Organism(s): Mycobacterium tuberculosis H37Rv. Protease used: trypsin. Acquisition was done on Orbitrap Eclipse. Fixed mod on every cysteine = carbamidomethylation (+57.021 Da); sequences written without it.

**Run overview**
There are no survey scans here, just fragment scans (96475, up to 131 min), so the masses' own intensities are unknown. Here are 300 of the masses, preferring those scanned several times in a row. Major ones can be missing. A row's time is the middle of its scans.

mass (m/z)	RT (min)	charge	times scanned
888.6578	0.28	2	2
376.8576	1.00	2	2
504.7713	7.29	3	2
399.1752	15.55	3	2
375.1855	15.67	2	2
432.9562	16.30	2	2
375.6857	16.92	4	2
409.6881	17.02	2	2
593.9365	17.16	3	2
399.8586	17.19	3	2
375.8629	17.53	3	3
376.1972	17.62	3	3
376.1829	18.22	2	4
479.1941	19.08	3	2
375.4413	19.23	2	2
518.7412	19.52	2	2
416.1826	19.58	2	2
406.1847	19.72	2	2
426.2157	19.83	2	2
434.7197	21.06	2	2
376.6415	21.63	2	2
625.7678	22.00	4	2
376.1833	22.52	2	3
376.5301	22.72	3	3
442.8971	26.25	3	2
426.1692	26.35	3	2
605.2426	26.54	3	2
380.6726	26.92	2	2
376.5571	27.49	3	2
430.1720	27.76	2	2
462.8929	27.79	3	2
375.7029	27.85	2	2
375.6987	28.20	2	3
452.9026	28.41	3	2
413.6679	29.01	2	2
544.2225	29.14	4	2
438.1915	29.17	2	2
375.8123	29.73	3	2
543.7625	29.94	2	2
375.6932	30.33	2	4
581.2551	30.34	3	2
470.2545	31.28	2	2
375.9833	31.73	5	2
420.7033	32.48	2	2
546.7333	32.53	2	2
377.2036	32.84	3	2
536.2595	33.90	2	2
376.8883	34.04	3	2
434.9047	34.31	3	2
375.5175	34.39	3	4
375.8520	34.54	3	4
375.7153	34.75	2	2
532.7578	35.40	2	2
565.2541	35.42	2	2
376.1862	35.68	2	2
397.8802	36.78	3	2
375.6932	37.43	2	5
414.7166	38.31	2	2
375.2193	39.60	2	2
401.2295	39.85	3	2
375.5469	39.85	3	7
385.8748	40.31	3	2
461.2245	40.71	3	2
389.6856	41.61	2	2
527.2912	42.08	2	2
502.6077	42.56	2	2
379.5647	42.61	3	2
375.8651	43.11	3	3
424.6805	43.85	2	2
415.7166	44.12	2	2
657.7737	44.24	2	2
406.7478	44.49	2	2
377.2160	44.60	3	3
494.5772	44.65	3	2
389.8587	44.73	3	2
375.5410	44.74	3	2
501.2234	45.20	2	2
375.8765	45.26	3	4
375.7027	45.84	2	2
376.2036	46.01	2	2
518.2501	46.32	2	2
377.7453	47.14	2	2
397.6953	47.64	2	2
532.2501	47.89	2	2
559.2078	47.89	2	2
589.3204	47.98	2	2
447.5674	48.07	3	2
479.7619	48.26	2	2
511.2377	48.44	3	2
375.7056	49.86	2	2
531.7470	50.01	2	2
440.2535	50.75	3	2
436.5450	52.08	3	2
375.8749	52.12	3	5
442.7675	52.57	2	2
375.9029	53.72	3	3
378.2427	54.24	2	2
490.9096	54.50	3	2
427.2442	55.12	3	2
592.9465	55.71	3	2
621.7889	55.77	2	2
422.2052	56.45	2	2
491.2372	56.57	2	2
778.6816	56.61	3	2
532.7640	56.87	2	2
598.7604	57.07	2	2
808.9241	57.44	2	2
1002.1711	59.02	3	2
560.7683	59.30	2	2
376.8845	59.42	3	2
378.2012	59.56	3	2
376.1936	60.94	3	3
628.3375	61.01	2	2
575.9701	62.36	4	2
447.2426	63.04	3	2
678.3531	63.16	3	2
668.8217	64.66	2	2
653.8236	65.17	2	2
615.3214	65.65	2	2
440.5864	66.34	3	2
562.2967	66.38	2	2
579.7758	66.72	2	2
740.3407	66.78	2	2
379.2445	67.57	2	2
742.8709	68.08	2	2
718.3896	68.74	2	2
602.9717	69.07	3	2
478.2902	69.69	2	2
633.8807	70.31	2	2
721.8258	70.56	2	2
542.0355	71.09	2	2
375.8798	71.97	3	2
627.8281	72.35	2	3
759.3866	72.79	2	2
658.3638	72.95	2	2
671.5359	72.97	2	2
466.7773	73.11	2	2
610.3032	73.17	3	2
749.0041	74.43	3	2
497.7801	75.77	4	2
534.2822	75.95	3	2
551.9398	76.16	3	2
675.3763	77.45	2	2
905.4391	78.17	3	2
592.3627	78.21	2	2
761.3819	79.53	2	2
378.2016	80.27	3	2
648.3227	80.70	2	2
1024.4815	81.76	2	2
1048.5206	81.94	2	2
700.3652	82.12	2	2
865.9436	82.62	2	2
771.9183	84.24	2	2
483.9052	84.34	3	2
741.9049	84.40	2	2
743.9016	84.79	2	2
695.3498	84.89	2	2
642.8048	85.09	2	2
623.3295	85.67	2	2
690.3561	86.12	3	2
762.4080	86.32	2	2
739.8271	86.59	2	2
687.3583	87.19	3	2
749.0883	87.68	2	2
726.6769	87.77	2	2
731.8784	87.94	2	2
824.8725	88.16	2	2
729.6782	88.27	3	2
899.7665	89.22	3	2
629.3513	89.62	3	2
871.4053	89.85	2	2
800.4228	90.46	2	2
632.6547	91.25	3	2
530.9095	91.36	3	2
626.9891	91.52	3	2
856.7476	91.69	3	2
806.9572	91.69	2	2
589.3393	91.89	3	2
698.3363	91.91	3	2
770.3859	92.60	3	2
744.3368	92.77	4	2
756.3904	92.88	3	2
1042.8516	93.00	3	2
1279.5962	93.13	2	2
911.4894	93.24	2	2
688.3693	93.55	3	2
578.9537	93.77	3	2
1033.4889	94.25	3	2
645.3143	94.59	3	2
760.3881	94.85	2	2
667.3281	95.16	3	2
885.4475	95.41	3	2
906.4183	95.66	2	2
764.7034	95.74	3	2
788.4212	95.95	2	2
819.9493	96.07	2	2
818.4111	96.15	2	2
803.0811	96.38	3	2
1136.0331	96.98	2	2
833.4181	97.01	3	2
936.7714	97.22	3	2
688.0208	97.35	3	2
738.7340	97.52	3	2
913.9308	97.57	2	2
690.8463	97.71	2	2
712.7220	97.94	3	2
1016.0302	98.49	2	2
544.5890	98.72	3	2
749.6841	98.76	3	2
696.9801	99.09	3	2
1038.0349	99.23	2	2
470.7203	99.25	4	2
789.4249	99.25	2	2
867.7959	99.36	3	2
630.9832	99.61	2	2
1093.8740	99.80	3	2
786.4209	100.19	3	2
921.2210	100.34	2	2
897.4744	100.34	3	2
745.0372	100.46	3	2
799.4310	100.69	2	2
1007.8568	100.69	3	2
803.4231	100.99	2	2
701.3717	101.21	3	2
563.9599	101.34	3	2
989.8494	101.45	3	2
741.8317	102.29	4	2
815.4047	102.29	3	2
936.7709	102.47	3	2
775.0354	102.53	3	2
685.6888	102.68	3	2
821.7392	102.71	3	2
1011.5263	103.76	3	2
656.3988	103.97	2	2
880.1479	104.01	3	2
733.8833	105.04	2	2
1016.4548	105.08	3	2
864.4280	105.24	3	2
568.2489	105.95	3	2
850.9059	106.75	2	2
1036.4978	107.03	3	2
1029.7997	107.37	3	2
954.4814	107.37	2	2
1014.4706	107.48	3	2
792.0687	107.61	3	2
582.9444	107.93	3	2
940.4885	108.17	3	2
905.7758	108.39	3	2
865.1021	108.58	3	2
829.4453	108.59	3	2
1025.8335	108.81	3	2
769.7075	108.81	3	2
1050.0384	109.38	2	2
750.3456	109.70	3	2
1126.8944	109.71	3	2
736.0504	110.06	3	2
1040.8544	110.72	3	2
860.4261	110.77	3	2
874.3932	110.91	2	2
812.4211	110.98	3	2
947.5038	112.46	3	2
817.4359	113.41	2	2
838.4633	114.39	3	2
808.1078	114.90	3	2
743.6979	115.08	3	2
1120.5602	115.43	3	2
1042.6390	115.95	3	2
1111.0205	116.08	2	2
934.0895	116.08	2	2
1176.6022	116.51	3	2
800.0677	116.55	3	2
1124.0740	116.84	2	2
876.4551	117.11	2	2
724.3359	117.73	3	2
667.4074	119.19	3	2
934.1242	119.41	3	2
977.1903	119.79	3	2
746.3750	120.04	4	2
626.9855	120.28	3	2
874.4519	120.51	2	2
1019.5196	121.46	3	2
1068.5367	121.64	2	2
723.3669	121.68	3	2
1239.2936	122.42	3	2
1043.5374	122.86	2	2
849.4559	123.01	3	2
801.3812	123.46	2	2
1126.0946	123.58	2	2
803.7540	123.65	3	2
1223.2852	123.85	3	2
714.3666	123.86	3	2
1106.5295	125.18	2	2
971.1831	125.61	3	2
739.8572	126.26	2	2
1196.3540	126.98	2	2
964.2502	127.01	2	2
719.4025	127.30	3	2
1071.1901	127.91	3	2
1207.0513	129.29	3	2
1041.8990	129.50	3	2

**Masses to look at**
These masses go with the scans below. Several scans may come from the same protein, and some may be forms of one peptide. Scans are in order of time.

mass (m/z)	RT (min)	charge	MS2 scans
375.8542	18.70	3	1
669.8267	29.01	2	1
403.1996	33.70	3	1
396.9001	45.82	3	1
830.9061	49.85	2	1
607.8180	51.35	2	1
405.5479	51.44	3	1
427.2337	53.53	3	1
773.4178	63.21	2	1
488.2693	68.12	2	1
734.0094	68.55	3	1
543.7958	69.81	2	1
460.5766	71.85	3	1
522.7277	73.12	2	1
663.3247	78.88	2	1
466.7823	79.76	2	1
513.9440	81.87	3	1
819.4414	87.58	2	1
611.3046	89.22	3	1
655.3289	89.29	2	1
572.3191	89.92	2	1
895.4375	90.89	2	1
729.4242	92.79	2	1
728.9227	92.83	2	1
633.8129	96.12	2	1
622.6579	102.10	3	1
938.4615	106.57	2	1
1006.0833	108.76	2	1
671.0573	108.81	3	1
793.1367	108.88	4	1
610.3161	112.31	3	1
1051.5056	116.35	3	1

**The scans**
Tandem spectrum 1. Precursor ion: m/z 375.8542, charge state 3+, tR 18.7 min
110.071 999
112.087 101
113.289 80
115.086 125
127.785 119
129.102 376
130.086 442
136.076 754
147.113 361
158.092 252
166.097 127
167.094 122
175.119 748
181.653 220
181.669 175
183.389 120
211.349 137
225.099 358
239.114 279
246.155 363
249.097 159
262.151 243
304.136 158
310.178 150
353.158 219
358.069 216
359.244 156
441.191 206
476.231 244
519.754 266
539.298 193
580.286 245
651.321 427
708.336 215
Peaks accounted for: none
Leading candidate: not identified

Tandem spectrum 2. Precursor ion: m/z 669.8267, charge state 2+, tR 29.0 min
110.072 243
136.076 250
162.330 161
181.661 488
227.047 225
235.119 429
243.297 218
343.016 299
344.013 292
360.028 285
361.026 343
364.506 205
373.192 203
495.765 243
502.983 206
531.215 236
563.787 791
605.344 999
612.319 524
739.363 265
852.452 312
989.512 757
Peaks accounted for:
  739.363 y6
  852.452 y7
  989.512 y8
  563.787 y9^2
  612.319 y10^2
  110.072 imm H
  136.076 imm Y
Leading candidate: DPHHITEAQYK
Confidence in the match: very high, 99%
Protein: Imidazoleglycerol-phosphate dehydratase (hisB, P9WML9)

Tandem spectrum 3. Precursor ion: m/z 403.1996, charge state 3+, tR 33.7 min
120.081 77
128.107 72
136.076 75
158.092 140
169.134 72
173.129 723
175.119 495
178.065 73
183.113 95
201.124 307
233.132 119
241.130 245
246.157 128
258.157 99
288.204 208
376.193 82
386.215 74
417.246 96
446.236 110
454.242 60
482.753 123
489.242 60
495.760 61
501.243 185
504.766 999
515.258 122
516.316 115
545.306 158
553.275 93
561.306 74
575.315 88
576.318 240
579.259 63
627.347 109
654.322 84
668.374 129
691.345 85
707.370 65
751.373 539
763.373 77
Peaks accounted for:
  175.119 y1
  246.157 y2
  489.242 y4
  158.092 b3^2
  386.215 b4
  501.243 b5
  120.081 imm F
Leading candidate: RGTADFANEAR
Confidence in the match: very high, 99%
Protein: Possible phosphotransferase (Rv3817, O07806)

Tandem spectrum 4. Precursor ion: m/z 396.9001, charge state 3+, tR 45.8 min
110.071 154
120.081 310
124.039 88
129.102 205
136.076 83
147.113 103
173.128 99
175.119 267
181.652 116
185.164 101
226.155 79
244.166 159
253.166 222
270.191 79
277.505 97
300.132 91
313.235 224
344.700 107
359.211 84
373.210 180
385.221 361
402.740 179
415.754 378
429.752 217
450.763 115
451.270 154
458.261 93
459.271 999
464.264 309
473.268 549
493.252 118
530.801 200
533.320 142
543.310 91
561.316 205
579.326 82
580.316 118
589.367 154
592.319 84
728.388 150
Peaks accounted for:
  147.113 y1
  244.166 y2
  402.740 y7^2
  270.191 b2
  385.221 b3
  344.700 b5^2
  373.210 b6^2
  429.752 b7^2
  473.268 b8^2
  129.102 y1-18
  226.155 y2-18
  253.166 b2-17
  728.388 b6-17
  464.264 b8-18^2
  120.081 imm F
Leading candidate: IRDFRGLSPK
Confidence in the match: very high, 99%
Protein: Large ribosomal subunit protein uL5 (rplE, P9WH83)

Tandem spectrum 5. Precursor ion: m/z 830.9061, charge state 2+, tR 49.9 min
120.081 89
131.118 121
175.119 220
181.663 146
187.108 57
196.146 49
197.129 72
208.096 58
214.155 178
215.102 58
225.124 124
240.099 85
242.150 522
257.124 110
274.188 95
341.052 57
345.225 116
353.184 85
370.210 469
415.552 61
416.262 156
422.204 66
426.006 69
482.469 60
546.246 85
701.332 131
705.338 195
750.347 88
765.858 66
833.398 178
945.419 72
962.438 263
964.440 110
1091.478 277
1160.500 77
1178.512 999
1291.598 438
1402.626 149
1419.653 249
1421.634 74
Peaks accounted for:
  175.119 y1
  274.188 y2
  345.225 y3
  416.262 y4
  705.338 y6
  833.398 y7
  962.438 y8
  1091.478 y9
  546.246 y9^2
  1178.512 y10
  1291.598 y11
  1419.653 y12
  242.150 b2
  370.210 b3
  945.419 y8-17
  1160.500 y10-18
  1402.626 y12-17
  701.332 y12-18^2
  225.124 b2-17
  353.184 b3-17
  214.155 a2
  257.124 internal-QQ
Leading candidate: IQQISEEQCEAAVR
Confidence in the match: very high, 99%
Protein: Uncharacterized membrane protein Rv3835 (Rv3835, P9WKW5)

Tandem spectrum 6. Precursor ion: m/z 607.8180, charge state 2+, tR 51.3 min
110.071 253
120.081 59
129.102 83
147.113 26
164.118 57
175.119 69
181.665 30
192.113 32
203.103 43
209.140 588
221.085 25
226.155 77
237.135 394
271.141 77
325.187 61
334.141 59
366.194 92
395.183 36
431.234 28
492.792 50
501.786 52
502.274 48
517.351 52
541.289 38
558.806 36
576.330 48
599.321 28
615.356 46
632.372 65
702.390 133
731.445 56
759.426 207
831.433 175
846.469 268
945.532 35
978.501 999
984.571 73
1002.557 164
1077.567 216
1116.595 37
Peaks accounted for:
  175.119 y1
  431.234 y4
  502.274 y5
  615.356 y6
  702.390 y7
  831.433 y8
  978.501 y9
  1077.567 y10
  237.135 b2
  366.194 b3-18
  209.140 a2
  110.071 imm H
  120.081 imm F
Leading candidate: HVFESLAANAR
Confidence in the match: very high, 99%
Protein: Imidazoleglycerol-phosphate dehydratase (hisB, P9WML9)
Looks chimeric with: VNGVDVDLTKR (2+), giving b3 271.141, y5 632.372, y6 731.445, y7 846.469, y8 945.532, y9 1002.557, y10 1116.595

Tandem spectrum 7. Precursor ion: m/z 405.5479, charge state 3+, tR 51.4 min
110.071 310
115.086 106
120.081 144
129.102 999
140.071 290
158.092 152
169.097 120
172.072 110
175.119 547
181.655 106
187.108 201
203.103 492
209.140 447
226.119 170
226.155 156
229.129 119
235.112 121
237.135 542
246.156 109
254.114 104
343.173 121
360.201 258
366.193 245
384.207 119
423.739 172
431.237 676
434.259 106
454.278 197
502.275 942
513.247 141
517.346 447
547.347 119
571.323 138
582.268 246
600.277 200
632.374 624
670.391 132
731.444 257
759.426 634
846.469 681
Same neutral mass as scan 6, in a different charge state and at about the same time. The peaks in common include scan 6's b2, y1, y4 and y5.
Peaks accounted for:
  175.119 y1
  246.156 y2
  360.201 y3
  431.237 y4
  502.275 y5
  237.135 b2
  384.207 b3
  513.247 b4
  600.277 b5
  158.092 y1-17
  229.129 y2-17
  343.173 y3-17
  366.193 b3-18
  582.268 b5-18
  209.140 a2
  110.071 imm H
  120.081 imm F
Leading candidate: HVFESLAANAR
Confidence in the match: very high, 99%
Protein: Imidazoleglycerol-phosphate dehydratase (hisB, P9WML9)
Looks chimeric with: VNGVDVDLTKR (3+), giving y4 517.346, y5 632.374, y6 731.444, y7 846.469

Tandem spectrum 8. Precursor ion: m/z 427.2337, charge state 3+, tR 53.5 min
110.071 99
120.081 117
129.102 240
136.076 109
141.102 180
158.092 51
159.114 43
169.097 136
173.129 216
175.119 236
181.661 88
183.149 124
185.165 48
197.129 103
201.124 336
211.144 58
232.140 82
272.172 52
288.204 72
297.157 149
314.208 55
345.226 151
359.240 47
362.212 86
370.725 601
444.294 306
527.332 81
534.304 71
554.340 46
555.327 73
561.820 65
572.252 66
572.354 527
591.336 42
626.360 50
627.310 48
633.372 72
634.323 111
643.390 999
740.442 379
Peaks accounted for: none
Leading candidate: no reliable match
Seems to contain ions of: LPAQVLGR (2+), giving y1 175.119, b2 211.144, y2 232.140, y3 345.226, y4 444.294, y5 572.354, y6 643.390, y7 740.442

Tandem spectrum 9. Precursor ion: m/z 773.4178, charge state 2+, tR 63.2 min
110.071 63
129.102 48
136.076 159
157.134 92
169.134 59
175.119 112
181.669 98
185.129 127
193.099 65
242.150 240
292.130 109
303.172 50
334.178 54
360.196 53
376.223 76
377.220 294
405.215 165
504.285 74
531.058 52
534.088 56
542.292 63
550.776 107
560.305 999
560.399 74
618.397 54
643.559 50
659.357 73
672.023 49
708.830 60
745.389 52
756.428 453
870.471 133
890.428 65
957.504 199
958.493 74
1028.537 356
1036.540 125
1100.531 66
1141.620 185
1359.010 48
Peaks accounted for:
  376.223 y4
  560.305 y6
  756.428 y8
  870.471 y9
  957.504 y10
  1028.537 y11
  1141.620 y12
  185.129 b2
  242.150 b3
  405.215 b4
  129.102 y1-18
  542.292 y6-18
  157.134 a2
  377.220 a4
  292.130 internal-AGY
  334.178 internal-GYI
  136.076 imm Y
Leading candidate: LAGYIASNPVPSTGAK
Confidence in the match: very high, 99%
Protein: Uncharacterized membrane protein Rv3835 (Rv3835, P9WKW5)

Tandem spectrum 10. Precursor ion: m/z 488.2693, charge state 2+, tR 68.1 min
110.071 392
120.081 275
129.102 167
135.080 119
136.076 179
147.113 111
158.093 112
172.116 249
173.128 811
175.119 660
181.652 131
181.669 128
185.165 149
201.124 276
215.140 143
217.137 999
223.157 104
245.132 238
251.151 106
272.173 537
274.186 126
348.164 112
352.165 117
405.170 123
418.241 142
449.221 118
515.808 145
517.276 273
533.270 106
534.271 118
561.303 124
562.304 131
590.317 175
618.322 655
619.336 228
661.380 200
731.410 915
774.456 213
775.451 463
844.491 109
Peaks accounted for:
  175.119 y1
  517.276 y5
  618.322 y6
  731.410 y7
  844.491 y8
  245.132 b2
  158.093 y1-17
  217.137 a2
Leading candidate: MIITGLGDR
Confidence in the match: very high, 99%
Protein: Conserved protein (Rv0293c, O53697)

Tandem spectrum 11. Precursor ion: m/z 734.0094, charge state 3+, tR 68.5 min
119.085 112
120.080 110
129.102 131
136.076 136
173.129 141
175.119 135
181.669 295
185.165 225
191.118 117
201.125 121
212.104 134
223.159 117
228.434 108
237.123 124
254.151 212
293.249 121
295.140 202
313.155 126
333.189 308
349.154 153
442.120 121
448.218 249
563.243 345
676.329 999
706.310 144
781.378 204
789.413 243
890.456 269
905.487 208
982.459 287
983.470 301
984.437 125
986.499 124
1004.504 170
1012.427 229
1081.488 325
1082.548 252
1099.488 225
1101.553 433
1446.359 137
Peaks accounted for:
  175.119 y1
  333.189 y3
  448.218 y4
  563.243 y5
  676.329 y6
  789.413 y7
  890.456 y8
  1004.504 y9
  1101.553 y10
  781.378 b7
  1012.427 b9
  1099.488 b10
  706.310 b13^2
  986.499 y9-18
  185.165 a2
  984.437 a9
  212.104 internal-PN
Leading candidate: LVVCHGDACSPNTILDDTGR
Confidence in the match: very high, 99%
Protein: Possible phosphotransferase (Rv3817, O07806)

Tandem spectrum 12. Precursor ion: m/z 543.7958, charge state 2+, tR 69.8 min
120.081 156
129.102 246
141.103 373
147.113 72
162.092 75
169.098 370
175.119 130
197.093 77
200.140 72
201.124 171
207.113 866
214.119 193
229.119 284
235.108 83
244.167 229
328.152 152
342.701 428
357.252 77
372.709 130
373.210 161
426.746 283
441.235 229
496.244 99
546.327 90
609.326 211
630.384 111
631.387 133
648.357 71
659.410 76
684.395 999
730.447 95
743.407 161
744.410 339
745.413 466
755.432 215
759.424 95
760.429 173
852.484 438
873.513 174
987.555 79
Peaks accounted for:
  147.113 y1
  244.167 y2
  357.252 y3
  684.395 y6
  342.701 y6^2
  755.432 y7
  852.484 y8
  426.746 y8^2
  235.108 b2
  129.102 y1-18
  207.113 a2
  141.103 internal-PA-28
  169.098 internal-PA
  328.152 internal-PTE
  441.235 internal-PTEL
  496.244 internal-PAPTE
  609.326 internal-PAPTEL
  120.081 imm F
Leading candidate: SFPAPTELPK
Confidence in the match: very high, 99%
Protein: Conserved protein (Rv0293c, O53697)

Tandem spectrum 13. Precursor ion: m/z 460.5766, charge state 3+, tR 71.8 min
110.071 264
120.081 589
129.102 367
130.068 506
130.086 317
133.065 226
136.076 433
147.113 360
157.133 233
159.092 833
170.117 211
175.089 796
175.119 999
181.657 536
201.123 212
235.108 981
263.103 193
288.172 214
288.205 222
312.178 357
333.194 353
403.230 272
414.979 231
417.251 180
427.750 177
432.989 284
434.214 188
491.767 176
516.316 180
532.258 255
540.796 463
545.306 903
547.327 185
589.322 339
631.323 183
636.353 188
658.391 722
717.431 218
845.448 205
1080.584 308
Peaks accounted for:
  147.113 y1
  333.194 y2
  547.327 y4
  717.431 y6
  427.750 y7^2
  1080.584 y9
  540.796 y9^2
  589.322 y10^2
  129.102 y1-18
  130.086 y1-17
  175.089 a2
  631.323 internal-PPEHAV
  110.071 imm H
  159.092 imm W
Leading candidate: MAPPEHAVTLWK
Confidence in the match: very high, 99%
Protein: Conserved protein (Rv0293c, O53697)

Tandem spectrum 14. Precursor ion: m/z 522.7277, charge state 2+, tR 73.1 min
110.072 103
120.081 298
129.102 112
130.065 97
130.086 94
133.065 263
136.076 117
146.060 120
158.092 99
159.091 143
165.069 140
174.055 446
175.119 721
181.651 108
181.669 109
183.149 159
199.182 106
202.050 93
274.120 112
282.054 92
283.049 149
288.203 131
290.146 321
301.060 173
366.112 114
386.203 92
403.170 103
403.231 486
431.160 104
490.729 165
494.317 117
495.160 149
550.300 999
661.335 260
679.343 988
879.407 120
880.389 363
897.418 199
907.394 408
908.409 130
Peaks accounted for:
  175.119 y1
  290.146 y2
  403.231 y3
  550.300 y4
  679.343 y5
  897.418 y6
  366.112 b2
  495.160 b3
  158.092 y1-17
  386.203 y3-17
  661.335 y5-18
  879.407 y6-18
  880.389 y6-17
  431.160 b3-64
  490.729 precursor-64^2
  120.081 imm F
  159.091 imm W
Leading candidate: M[Oxidation]W[Dioxidation]EFLDR
Confidence in the match: high, 90%
Protein: Large ribosomal subunit protein uL5 (rplE, P9WH83)

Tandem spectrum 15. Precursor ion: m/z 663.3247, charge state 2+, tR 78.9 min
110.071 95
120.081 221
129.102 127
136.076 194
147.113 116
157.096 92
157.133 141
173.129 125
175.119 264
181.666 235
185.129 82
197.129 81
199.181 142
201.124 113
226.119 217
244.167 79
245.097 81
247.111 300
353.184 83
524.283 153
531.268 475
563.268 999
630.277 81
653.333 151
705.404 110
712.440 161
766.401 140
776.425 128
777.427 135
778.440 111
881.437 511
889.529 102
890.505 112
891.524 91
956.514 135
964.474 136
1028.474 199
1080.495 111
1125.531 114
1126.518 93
Peaks accounted for:
  175.119 y1
  524.283 y4
  653.333 y5
  881.437 y7
  1028.474 y8
  1125.531 y9
  563.268 y9^2
  201.124 b2
  964.474 y8-64
  531.268 y9-64^2
  173.129 a2
  245.097 internal-PM[Oxidation]
  136.076 imm Y
Leading candidate: LSPM[Oxidation]DLESVYR
Confidence in the match: very high, 99%
Protein: GDP-polyphosphate phosphotransferase (ppk2, O05877)

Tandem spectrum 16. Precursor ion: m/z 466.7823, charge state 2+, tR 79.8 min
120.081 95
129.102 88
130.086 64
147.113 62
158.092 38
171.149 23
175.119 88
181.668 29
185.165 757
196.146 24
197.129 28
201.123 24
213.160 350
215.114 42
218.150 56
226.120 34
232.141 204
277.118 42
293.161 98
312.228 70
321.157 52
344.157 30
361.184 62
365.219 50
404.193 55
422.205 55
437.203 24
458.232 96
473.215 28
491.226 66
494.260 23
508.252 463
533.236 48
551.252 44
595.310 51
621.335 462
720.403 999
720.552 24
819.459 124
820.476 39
Peaks accounted for:
  175.119 y1
  232.141 y2
  361.184 y3
  508.252 y4
  621.335 y5
  720.403 y6
  213.160 b2
  312.228 b3
  158.092 y1-17
  215.114 y2-17
  344.157 y3-17
  491.226 y4-17
  185.165 a2
  277.118 internal-FE
  120.081 imm F
Leading candidate: LVVIFEGR
Confidence in the match: very high, 99%
Protein: GDP-polyphosphate phosphotransferase (ppk2, O05877)

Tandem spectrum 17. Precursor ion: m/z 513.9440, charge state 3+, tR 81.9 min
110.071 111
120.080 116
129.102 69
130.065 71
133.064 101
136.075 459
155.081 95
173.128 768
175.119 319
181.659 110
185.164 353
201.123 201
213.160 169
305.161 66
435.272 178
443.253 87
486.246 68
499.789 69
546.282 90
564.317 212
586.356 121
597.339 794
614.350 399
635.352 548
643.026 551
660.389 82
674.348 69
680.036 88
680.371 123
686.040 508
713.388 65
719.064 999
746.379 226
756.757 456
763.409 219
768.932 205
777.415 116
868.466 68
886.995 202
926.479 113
Peaks accounted for:
  175.119 y1
  435.272 y3
  564.317 y4
  635.352 y5
  763.409 y6
  926.479 y7
  614.350 b6
  777.415 b7
  305.161 y2-17
  746.379 y6-17
  674.348 b12-18^2
  586.356 a6
  120.080 imm F
  136.075 imm Y
Leading candidate: KISDAVYQAELFR
Confidence in the match: very high, 99%
Protein: GDP-polyphosphate phosphotransferase (ppk2, O05877)

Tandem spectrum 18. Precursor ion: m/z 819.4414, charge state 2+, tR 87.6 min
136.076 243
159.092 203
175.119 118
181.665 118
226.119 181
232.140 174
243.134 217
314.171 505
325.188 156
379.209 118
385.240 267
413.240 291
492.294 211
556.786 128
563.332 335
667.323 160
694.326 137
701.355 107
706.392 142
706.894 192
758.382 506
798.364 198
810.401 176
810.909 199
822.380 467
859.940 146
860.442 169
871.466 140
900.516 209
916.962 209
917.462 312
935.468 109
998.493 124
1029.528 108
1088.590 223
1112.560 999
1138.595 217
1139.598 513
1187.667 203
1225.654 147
Peaks accounted for:
  1112.560 y10
  556.786 y10^2
  1225.654 y11
  243.134 b2
  314.171 b3
  413.240 b4
  325.188 internal-IPN
  667.323 internal-PNCPVV
Leading candidate: LEAVIPNCPVVMPAK
Confidence in the match: high, 90%
Protein: Conserved protein (Rv0293c, O53697)
Looks chimeric with: LGAHLAPGTTVMHEGFVNYNAGTLGASM[Oxidation]VEGR (4+), giving y1 175.119, y2 232.140, b4 379.209, b5 492.294, b6 563.332, y8 822.380, y9 935.468

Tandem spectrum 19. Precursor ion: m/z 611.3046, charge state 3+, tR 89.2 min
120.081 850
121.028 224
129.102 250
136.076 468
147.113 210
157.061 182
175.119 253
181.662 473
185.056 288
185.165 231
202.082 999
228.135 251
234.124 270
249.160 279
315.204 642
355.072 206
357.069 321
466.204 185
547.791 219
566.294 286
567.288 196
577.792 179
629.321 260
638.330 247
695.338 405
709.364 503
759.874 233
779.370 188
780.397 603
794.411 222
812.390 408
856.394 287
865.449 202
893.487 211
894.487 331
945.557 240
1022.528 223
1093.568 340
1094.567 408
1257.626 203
Peaks accounted for:
  147.113 y1
  315.204 y3
  567.288 y5
  638.330 y6
  709.364 y7
  780.397 y8
  893.487 y9
  1022.528 y10
  1093.568 y11
  202.082 b2
  129.102 y1-18
  185.056 b2-17
  228.135 internal-NL
  120.081 imm F
  136.076 imm Y
  1094.567 y11 iso1
Leading candidate: SNLNFYAELAAAHDPAK
Confidence in the match: very high, 99%
Protein: Conserved protein (Rv0293c, O53697)
Looks chimeric with: LGPNM[Oxidation]TPELAVEYVER (3+), giving y1 175.119, y4 566.294, y5 695.338, y6 794.411, b8 856.394

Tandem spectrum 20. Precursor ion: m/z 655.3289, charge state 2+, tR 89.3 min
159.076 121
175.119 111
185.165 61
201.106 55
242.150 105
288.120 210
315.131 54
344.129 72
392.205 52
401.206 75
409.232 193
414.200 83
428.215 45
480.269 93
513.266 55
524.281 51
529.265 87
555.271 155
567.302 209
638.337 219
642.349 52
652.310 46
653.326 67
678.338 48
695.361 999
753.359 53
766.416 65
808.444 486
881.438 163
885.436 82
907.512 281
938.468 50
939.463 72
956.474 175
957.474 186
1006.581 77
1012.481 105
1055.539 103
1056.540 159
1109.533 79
Against scan 15, this peptide measures about 15.99 Da lighter. Shared peaks include that scan's y1, y4, y5 and y7. Moved by the same mass, divided by the ion's charge: scan 15's y8 to 1012.481, y9 to 1109.533, y9^2 to 555.271.
Peaks accounted for:
  175.119 y1
  524.281 y4
  653.326 y5
  766.416 y6
  881.438 y7
  1012.481 y8
  1109.533 y9
  555.271 y9^2
Leading candidate: LSPMDLESVYR
Confidence in the match: high, 90%
Protein: GDP-polyphosphate phosphotransferase (ppk2, O05877)
Looks chimeric with: TGELQIGDAAVVIGASAPHR (3+), giving b2 159.076, b3 288.120, b4 401.206, y3 409.232, y4 480.269, b5 529.265, y5 567.302, y6 638.337, b6 642.349, y7 695.361, y8 808.444, b9 885.436, y9 907.512, b10 956.474, y10 1006.581, b11 1055.539

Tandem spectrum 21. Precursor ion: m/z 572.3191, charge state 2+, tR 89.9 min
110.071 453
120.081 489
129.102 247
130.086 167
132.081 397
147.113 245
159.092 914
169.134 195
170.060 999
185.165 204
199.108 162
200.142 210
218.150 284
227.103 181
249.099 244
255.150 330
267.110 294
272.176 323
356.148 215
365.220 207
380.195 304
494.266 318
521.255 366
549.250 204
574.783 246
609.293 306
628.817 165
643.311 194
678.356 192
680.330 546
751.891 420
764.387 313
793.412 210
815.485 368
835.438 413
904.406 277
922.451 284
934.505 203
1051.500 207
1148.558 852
Peaks accounted for:
  272.176 y2
  815.485 y7
  255.150 y2-17
  159.092 imm W
Leading candidate: WAAPYLAVPR
Confidence in the match: low, 60%
Protein: Possible phosphotransferase (Rv3817, O07806), if the peptide is right
Looks chimeric with: WLEHPEELADEFAK (3+), giving y1 147.113, y2 218.150, y3 365.220, y6 680.330, y7 793.412, y8 922.451, y9 1051.500

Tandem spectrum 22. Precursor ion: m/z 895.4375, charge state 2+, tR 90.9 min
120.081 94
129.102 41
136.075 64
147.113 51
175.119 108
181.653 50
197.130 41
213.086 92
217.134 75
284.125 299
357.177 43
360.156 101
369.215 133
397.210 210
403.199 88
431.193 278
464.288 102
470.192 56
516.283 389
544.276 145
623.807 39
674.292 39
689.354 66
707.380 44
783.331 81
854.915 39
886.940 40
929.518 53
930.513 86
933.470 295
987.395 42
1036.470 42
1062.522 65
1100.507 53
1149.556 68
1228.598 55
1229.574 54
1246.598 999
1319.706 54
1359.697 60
Peaks accounted for:
  147.113 y1
  464.288 y4
  707.380 y6
  933.470 y8
  1062.522 y9
  1149.556 y10
  1246.598 y11
  623.807 y11^2
  1359.697 y12
  360.156 b3
  431.193 b4
  544.276 b5
  129.102 y1-18
  689.354 y6-18
  1228.598 y11-18
  1229.574 y11-17
  217.134 a2
  403.199 a4
  516.283 a5
  886.940 precursor-17^2
  213.086 internal-PD
  284.125 internal-PDA
  369.215 internal-ALPS
  397.210 internal-PDAL
  470.192 internal-PEQD
  120.081 imm F
Leading candidate: FPDALPSEPEQDGFIK
Confidence in the match: very high, 99%
Protein: Uncharacterized membrane protein Rv3835 (Rv3835, P9WKW5)

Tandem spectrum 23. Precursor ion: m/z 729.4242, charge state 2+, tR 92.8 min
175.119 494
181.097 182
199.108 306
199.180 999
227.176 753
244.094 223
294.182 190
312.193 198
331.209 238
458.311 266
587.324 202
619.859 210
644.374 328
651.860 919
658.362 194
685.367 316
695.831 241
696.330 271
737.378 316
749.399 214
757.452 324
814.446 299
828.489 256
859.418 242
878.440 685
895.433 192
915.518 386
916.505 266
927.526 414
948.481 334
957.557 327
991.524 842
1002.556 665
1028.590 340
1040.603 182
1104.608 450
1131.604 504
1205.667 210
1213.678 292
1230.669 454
Peaks accounted for:
  175.119 y1
  458.311 y4
  644.374 y6
  757.452 y7
  828.489 y8
  915.518 y9
  1002.556 y10
  1131.604 y11
  1230.669 y12
  227.176 b2
  199.180 a2
Leading candidate: ILVESSAIADVALR as its M+1 isotope
Confidence in the match: very high, 99%
Protein: Conserved protein (Rv0293c, O53697)

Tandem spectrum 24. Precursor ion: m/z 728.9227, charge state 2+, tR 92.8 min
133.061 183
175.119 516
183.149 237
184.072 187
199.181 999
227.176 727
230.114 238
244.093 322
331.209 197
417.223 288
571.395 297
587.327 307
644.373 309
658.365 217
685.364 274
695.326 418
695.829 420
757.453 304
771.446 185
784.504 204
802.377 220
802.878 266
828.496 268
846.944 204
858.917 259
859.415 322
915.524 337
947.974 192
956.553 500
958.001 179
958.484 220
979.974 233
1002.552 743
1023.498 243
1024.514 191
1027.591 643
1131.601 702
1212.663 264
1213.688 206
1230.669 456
Peaks accounted for:
  175.119 y1
  644.373 y6
  757.453 y7
  828.496 y8
  915.524 y9
  1002.552 y10
  1131.601 y11
  1230.669 y12
  227.176 b2
  1212.663 y12-18
  199.181 a2
Leading candidate: ILVESSAIADVALR
Confidence in the match: very high, 99%
Protein: Conserved protein (Rv0293c, O53697)

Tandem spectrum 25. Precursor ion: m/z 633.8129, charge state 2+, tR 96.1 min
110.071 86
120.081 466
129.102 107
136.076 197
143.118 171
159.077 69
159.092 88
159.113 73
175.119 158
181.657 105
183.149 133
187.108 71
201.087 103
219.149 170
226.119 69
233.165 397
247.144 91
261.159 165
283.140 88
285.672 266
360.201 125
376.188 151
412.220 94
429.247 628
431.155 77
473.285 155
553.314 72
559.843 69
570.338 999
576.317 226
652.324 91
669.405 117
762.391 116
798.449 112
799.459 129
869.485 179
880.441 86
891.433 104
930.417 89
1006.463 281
Peaks accounted for:
  429.247 y4
  576.317 y5
  762.391 y6
  891.433 y7
  261.159 b2
  376.188 b3
  1006.463 b8
  129.102 y1-18
  412.220 y4-17
  233.165 a2
  283.140 internal-PAN
  431.155 internal-DEW
  120.081 imm F
  159.092 imm W
Leading candidate: LFDEWFPANK
Confidence in the match: very high, 99%
Protein: Conserved protein (Rv0293c, O53697)
Looks chimeric with: FVEFYGEGVAEVPLANR (3+), giving y1 175.119, b2 247.144, y3 360.201, y4 473.285, y5 570.338, y6 669.405, y7 798.449, y8 869.485

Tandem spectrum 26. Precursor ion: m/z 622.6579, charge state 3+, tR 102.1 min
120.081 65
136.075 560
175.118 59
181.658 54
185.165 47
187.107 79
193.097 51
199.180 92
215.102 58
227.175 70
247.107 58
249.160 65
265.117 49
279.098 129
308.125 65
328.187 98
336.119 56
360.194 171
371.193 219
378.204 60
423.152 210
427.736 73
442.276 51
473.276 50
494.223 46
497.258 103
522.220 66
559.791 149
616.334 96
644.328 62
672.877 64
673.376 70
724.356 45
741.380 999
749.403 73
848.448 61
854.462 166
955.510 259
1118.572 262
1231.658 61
Peaks accounted for:
  175.118 y1
  497.258 y4
  644.328 y5
  741.380 y6
  371.193 y6^2
  854.462 y7
  427.736 y7^2
  955.510 y8
  1118.572 y9
  559.791 y9^2
  1231.658 y10
  616.334 y10^2
  672.877 y11^2
  308.125 b3
  423.152 b4
  522.220 b5
  724.356 y6-17
  494.223 a5
  187.107 internal-DV-28
  199.180 internal-LL-28
  215.102 internal-DV
  227.175 internal-LL
  247.107 internal-YT-18
  265.117 internal-YT
  279.098 internal-YD
  328.187 internal-DVL
  336.119 internal-GYD
  360.194 internal-LYT-18
  378.204 internal-LYT
  120.081 imm F
  136.075 imm Y
  673.376 y11^2 iso1
Leading candidate: SGYDVLLYTLPFHGQR
Confidence in the match: very high, 99%
Protein: Conserved protein (Rv0293c, O53697)

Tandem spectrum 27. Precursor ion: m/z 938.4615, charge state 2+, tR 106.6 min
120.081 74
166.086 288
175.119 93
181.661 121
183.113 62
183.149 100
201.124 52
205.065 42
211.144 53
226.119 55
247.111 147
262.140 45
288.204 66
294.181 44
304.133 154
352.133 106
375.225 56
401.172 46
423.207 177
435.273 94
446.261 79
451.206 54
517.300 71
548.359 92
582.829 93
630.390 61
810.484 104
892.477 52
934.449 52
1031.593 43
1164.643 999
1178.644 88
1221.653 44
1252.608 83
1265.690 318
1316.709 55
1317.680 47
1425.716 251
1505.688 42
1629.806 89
Peaks accounted for:
  175.119 y1
  288.204 y2
  435.273 y3
  548.359 y4
  810.484 y6
  1164.643 y9
  582.829 y9^2
  1265.690 y10
  1425.716 y11
  1629.806 y13
  247.111 b2
  304.133 b3
  451.206 b4
  630.390 y5-17
  183.113 b2-64
  423.207 a4
  205.065 internal-M[Oxidation]G
  226.119 internal-PQ
  352.133 internal-M[Oxidation]GF
  120.081 imm F
Leading candidate: VM[Oxidation]GFCTPQEYVLFLR
Confidence in the match: very high, 99%
Protein: GDP-polyphosphate phosphotransferase (ppk2, O05877)

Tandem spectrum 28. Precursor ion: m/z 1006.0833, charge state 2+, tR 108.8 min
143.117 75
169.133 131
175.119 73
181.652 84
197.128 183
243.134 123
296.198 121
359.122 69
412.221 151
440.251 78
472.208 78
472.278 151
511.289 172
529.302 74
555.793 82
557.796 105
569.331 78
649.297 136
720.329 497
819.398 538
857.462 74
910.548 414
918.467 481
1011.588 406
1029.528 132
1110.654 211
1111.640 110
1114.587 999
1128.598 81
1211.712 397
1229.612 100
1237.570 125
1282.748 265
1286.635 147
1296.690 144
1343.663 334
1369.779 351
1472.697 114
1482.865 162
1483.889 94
Peaks accounted for:
  175.119 y1
  910.548 y9
  1011.588 y10
  1110.654 y11
  1211.712 y12
  1282.748 y13
  1369.779 y14
  1482.865 y15
  529.302 b6
  412.221 b5-18
  511.289 b6-18
Leading candidate: TAVASVLSATVTPAVVANALR
Confidence in the match: high, 90%
Protein: Conserved protein (Rv0293c, O53697)

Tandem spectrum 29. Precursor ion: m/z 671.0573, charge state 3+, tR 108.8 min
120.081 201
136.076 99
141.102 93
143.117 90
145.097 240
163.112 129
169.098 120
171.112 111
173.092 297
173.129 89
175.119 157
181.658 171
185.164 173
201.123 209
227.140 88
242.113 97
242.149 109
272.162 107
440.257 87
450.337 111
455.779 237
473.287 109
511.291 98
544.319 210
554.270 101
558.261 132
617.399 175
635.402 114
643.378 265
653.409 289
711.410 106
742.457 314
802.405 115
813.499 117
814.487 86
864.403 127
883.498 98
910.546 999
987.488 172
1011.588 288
Same neutral mass as scan 28, in a different charge state and at about the same time. Shared peaks include that scan's y1, y9 and y10.
Peaks accounted for:
  175.119 y1
  473.287 y4
  544.319 y5
  643.378 y6
  742.457 y7
  813.499 y8
  910.546 y9
  455.779 y9^2
  1011.588 y10
  173.092 b2
  272.162 b3
  511.291 b6-18
  711.410 b8-18
  883.498 b10-18
  145.097 a2
  141.102 internal-PA-28
  143.117 internal-AV-28
  169.098 internal-PA
  171.112 internal-AV
  173.129 internal-LS-28
  201.123 internal-LS
  242.149 internal-AVA
Leading candidate: TAVASVLSATVTPAVVANALR
Confidence in the match: very high, 99%
Protein: Conserved protein (Rv0293c, O53697)

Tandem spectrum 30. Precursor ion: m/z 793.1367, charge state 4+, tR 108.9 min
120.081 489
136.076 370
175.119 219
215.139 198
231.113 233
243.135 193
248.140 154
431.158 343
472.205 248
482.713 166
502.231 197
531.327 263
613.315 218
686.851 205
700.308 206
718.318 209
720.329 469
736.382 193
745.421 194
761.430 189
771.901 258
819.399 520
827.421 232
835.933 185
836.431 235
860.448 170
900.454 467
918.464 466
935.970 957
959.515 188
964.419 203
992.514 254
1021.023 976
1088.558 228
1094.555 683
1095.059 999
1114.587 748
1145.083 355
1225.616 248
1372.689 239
Peaks accounted for:
  175.119 y1
  531.327 y4
  745.421 y6
  860.448 y7
  959.515 y8
  1088.558 y9
  1225.616 y10
  613.315 y10^2
  1372.689 y11
  686.851 y11^2
  736.382 y12^2
  771.901 y13^2
  835.933 y14^2
  900.454 y15^2
  935.970 y16^2
  992.514 y17^2
  1021.023 y18^2
  1094.555 y19^2
  1145.083 y20^2
  718.318 b7
  827.421 y14-17^2
  431.158 b4-17
  700.308 b7-18
  964.419 b9-18
  248.140 a2
  120.081 imm F
  136.076 imm Y
  836.431 y14^2 iso1
  1095.059 y19^2 iso1
Leading candidate: QFDGVGNYTFGLAEQAVFHEVDVDKIDR
Confidence in the match: very high, 99%
Protein: Large ribosomal subunit protein uL5 (rplE, P9WH83)

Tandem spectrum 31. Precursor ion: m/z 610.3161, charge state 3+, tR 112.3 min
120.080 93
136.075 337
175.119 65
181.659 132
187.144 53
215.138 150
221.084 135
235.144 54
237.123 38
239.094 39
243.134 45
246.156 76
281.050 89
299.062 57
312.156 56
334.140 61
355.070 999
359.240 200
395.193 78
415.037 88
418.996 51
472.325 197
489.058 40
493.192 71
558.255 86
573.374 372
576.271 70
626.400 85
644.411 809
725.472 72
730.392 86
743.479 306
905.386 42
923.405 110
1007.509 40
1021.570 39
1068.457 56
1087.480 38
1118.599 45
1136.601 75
Peaks accounted for:
  175.119 y1
  246.156 y2
  359.240 y3
  472.325 y4
  573.374 y5
  644.411 y6
  743.479 y7
  1021.570 y9
  1136.601 y10
  243.134 b2
  923.405 b8
  626.400 y6-18
  725.472 y7-18
  312.156 b3-18
  576.271 b5-18
  905.386 b8-18
  1068.457 b9-18
  215.138 a2
  493.192 internal-YVDD
  136.075 imm Y
Leading candidate: ELSTYVDDYVATLIAR
Confidence in the match: very high, 99%
Protein: GDP-polyphosphate phosphotransferase (ppk2, O05877)

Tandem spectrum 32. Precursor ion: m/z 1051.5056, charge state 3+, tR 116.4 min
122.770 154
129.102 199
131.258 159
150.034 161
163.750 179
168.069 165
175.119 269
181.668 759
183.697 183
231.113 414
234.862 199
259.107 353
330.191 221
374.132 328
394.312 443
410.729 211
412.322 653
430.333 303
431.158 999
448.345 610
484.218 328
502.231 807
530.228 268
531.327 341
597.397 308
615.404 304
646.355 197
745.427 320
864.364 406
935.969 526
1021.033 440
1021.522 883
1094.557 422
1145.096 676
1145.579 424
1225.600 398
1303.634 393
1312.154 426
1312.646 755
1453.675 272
Compared with scan 30, this peptide measures about 17.02 Da lighter. Shared peaks include that scan's y1, y4, y6, y10, y16^2, y18^2, y19^2 and y20^2.
Peaks accounted for:
  175.119 y1
  531.327 y4
  646.355 y5
  745.427 y6
  1225.600 y10
  935.969 y16^2
  1021.033 y18^2
  1094.557 y19^2
  1145.096 y20^2
  1312.154 y23^2
  259.107 b2
  374.132 b3
  431.158 b4
  530.228 b5
  864.364 b8
  1303.634 y23-17^2
  231.113 a2
  502.231 a5
  1312.646 y23^2 iso1
Leading candidate: [Gln->pyro-Glu]-QFDGVGNYTFGLAEQAVFHEVDVDKIDR
Confidence in the match: high, 90%
Protein: Large ribosomal subunit protein uL5 (rplE, P9WH83)

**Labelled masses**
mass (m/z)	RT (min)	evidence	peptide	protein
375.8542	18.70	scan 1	unlabelled	-
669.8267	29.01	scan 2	DPHHITEAQYK	hisB
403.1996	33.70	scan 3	RGTADFANEAR	Possible phosphotransferase (O07806)
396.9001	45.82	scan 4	IRDFRGLSPK	rplE
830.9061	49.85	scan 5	IQQISEEQCEAAVR	Rv3835
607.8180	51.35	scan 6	HVFESLAANAR	hisB
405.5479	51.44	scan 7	HVFESLAANAR	hisB
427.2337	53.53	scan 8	unlabelled	-
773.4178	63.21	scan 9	LAGYIASNPVPSTGAK	Rv3835
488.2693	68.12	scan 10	MIITGLGDR	Conserved protein (O53697)
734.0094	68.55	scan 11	LVVCHGDACSPNTILDDTGR	Possible phosphotransferase (O07806)
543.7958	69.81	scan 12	SFPAPTELPK	Conserved protein (O53697)
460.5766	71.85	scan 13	MAPPEHAVTLWK	Conserved protein (O53697)
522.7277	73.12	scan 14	M[Oxidation]W[Dioxidation]EFLDR	rplE
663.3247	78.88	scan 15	LSPM[Oxidation]DLESVYR	ppk2
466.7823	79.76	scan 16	LVVIFEGR	ppk2
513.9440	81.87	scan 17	KISDAVYQAELFR	ppk2
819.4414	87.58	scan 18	LEAVIPNCPVVMPAK	Conserved protein (O53697)
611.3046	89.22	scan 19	SNLNFYAELAAAHDPAK	Conserved protein (O53697)
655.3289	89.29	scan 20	LSPMDLESVYR	ppk2
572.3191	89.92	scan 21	WAAPYLAVPR (uncertain)	Possible phosphotransferase (O07806), if the peptide is right
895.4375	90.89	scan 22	FPDALPSEPEQDGFIK	Rv3835
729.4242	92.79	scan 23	ILVESSAIADVALR as its M+1 isotope	Conserved protein (O53697)
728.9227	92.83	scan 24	ILVESSAIADVALR	Conserved protein (O53697)
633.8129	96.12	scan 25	LFDEWFPANK	Conserved protein (O53697)
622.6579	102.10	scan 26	SGYDVLLYTLPFHGQR	Conserved protein (O53697)
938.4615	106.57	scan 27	VM[Oxidation]GFCTPQEYVLFLR	ppk2
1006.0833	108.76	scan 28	TAVASVLSATVTPAVVANALR	Conserved protein (O53697)
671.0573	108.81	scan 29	TAVASVLSATVTPAVVANALR	Conserved protein (O53697)
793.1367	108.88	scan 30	QFDGVGNYTFGLAEQAVFHEVDVDKIDR	rplE
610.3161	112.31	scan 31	ELSTYVDDYVATLIAR	ppk2
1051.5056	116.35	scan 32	[Gln->pyro-Glu]-QFDGVGNYTFGLAEQAVFHEVDVDKIDR	rplE

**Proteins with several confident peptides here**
- Scans 2, 6 and 7: 2 peptides of Imidazoleglycerol-phosphate dehydratase (hisB, P9WML9). These scans cover residues 152-162 and 174-184 of its 210 residues.
- Scans 3 and 11: 2 peptides of Possible phosphotransferase (Rv3817, O07806). These scans cover residues 54-64 and 162-181 of its 251 residues. Scan 21 may belong here too.
- Scans 4, 14, 30 and 32: 3 peptides of Large ribosomal subunit protein uL5 (rplE, P9WH83). These scans cover residues 103-109 and 118-155 of its 187 residues.
- Scans 5, 9 and 22: 3 peptides of Uncharacterized membrane protein Rv3835 (Rv3835, P9WKW5). These scans cover residues 72-87, 150-163 and 265-280 of its 449 residues.
- Scans 10, 12, 13, 18, 19, 23, 24, 25, 26, 28 and 29: 9 peptides of Conserved protein (Rv0293c, O53697). These scans cover residues 41-75, 84-110, 198-213, 281-305 and 343-363 of its 400 residues.
- Scans 15, 16, 17, 20, 27 and 31: 5 peptides of GDP-polyphosphate phosphotransferase (ppk2, O05877). These scans cover residues 32-44, 63-70, 138-152, 197-207 and 280-295 of its 295 residues.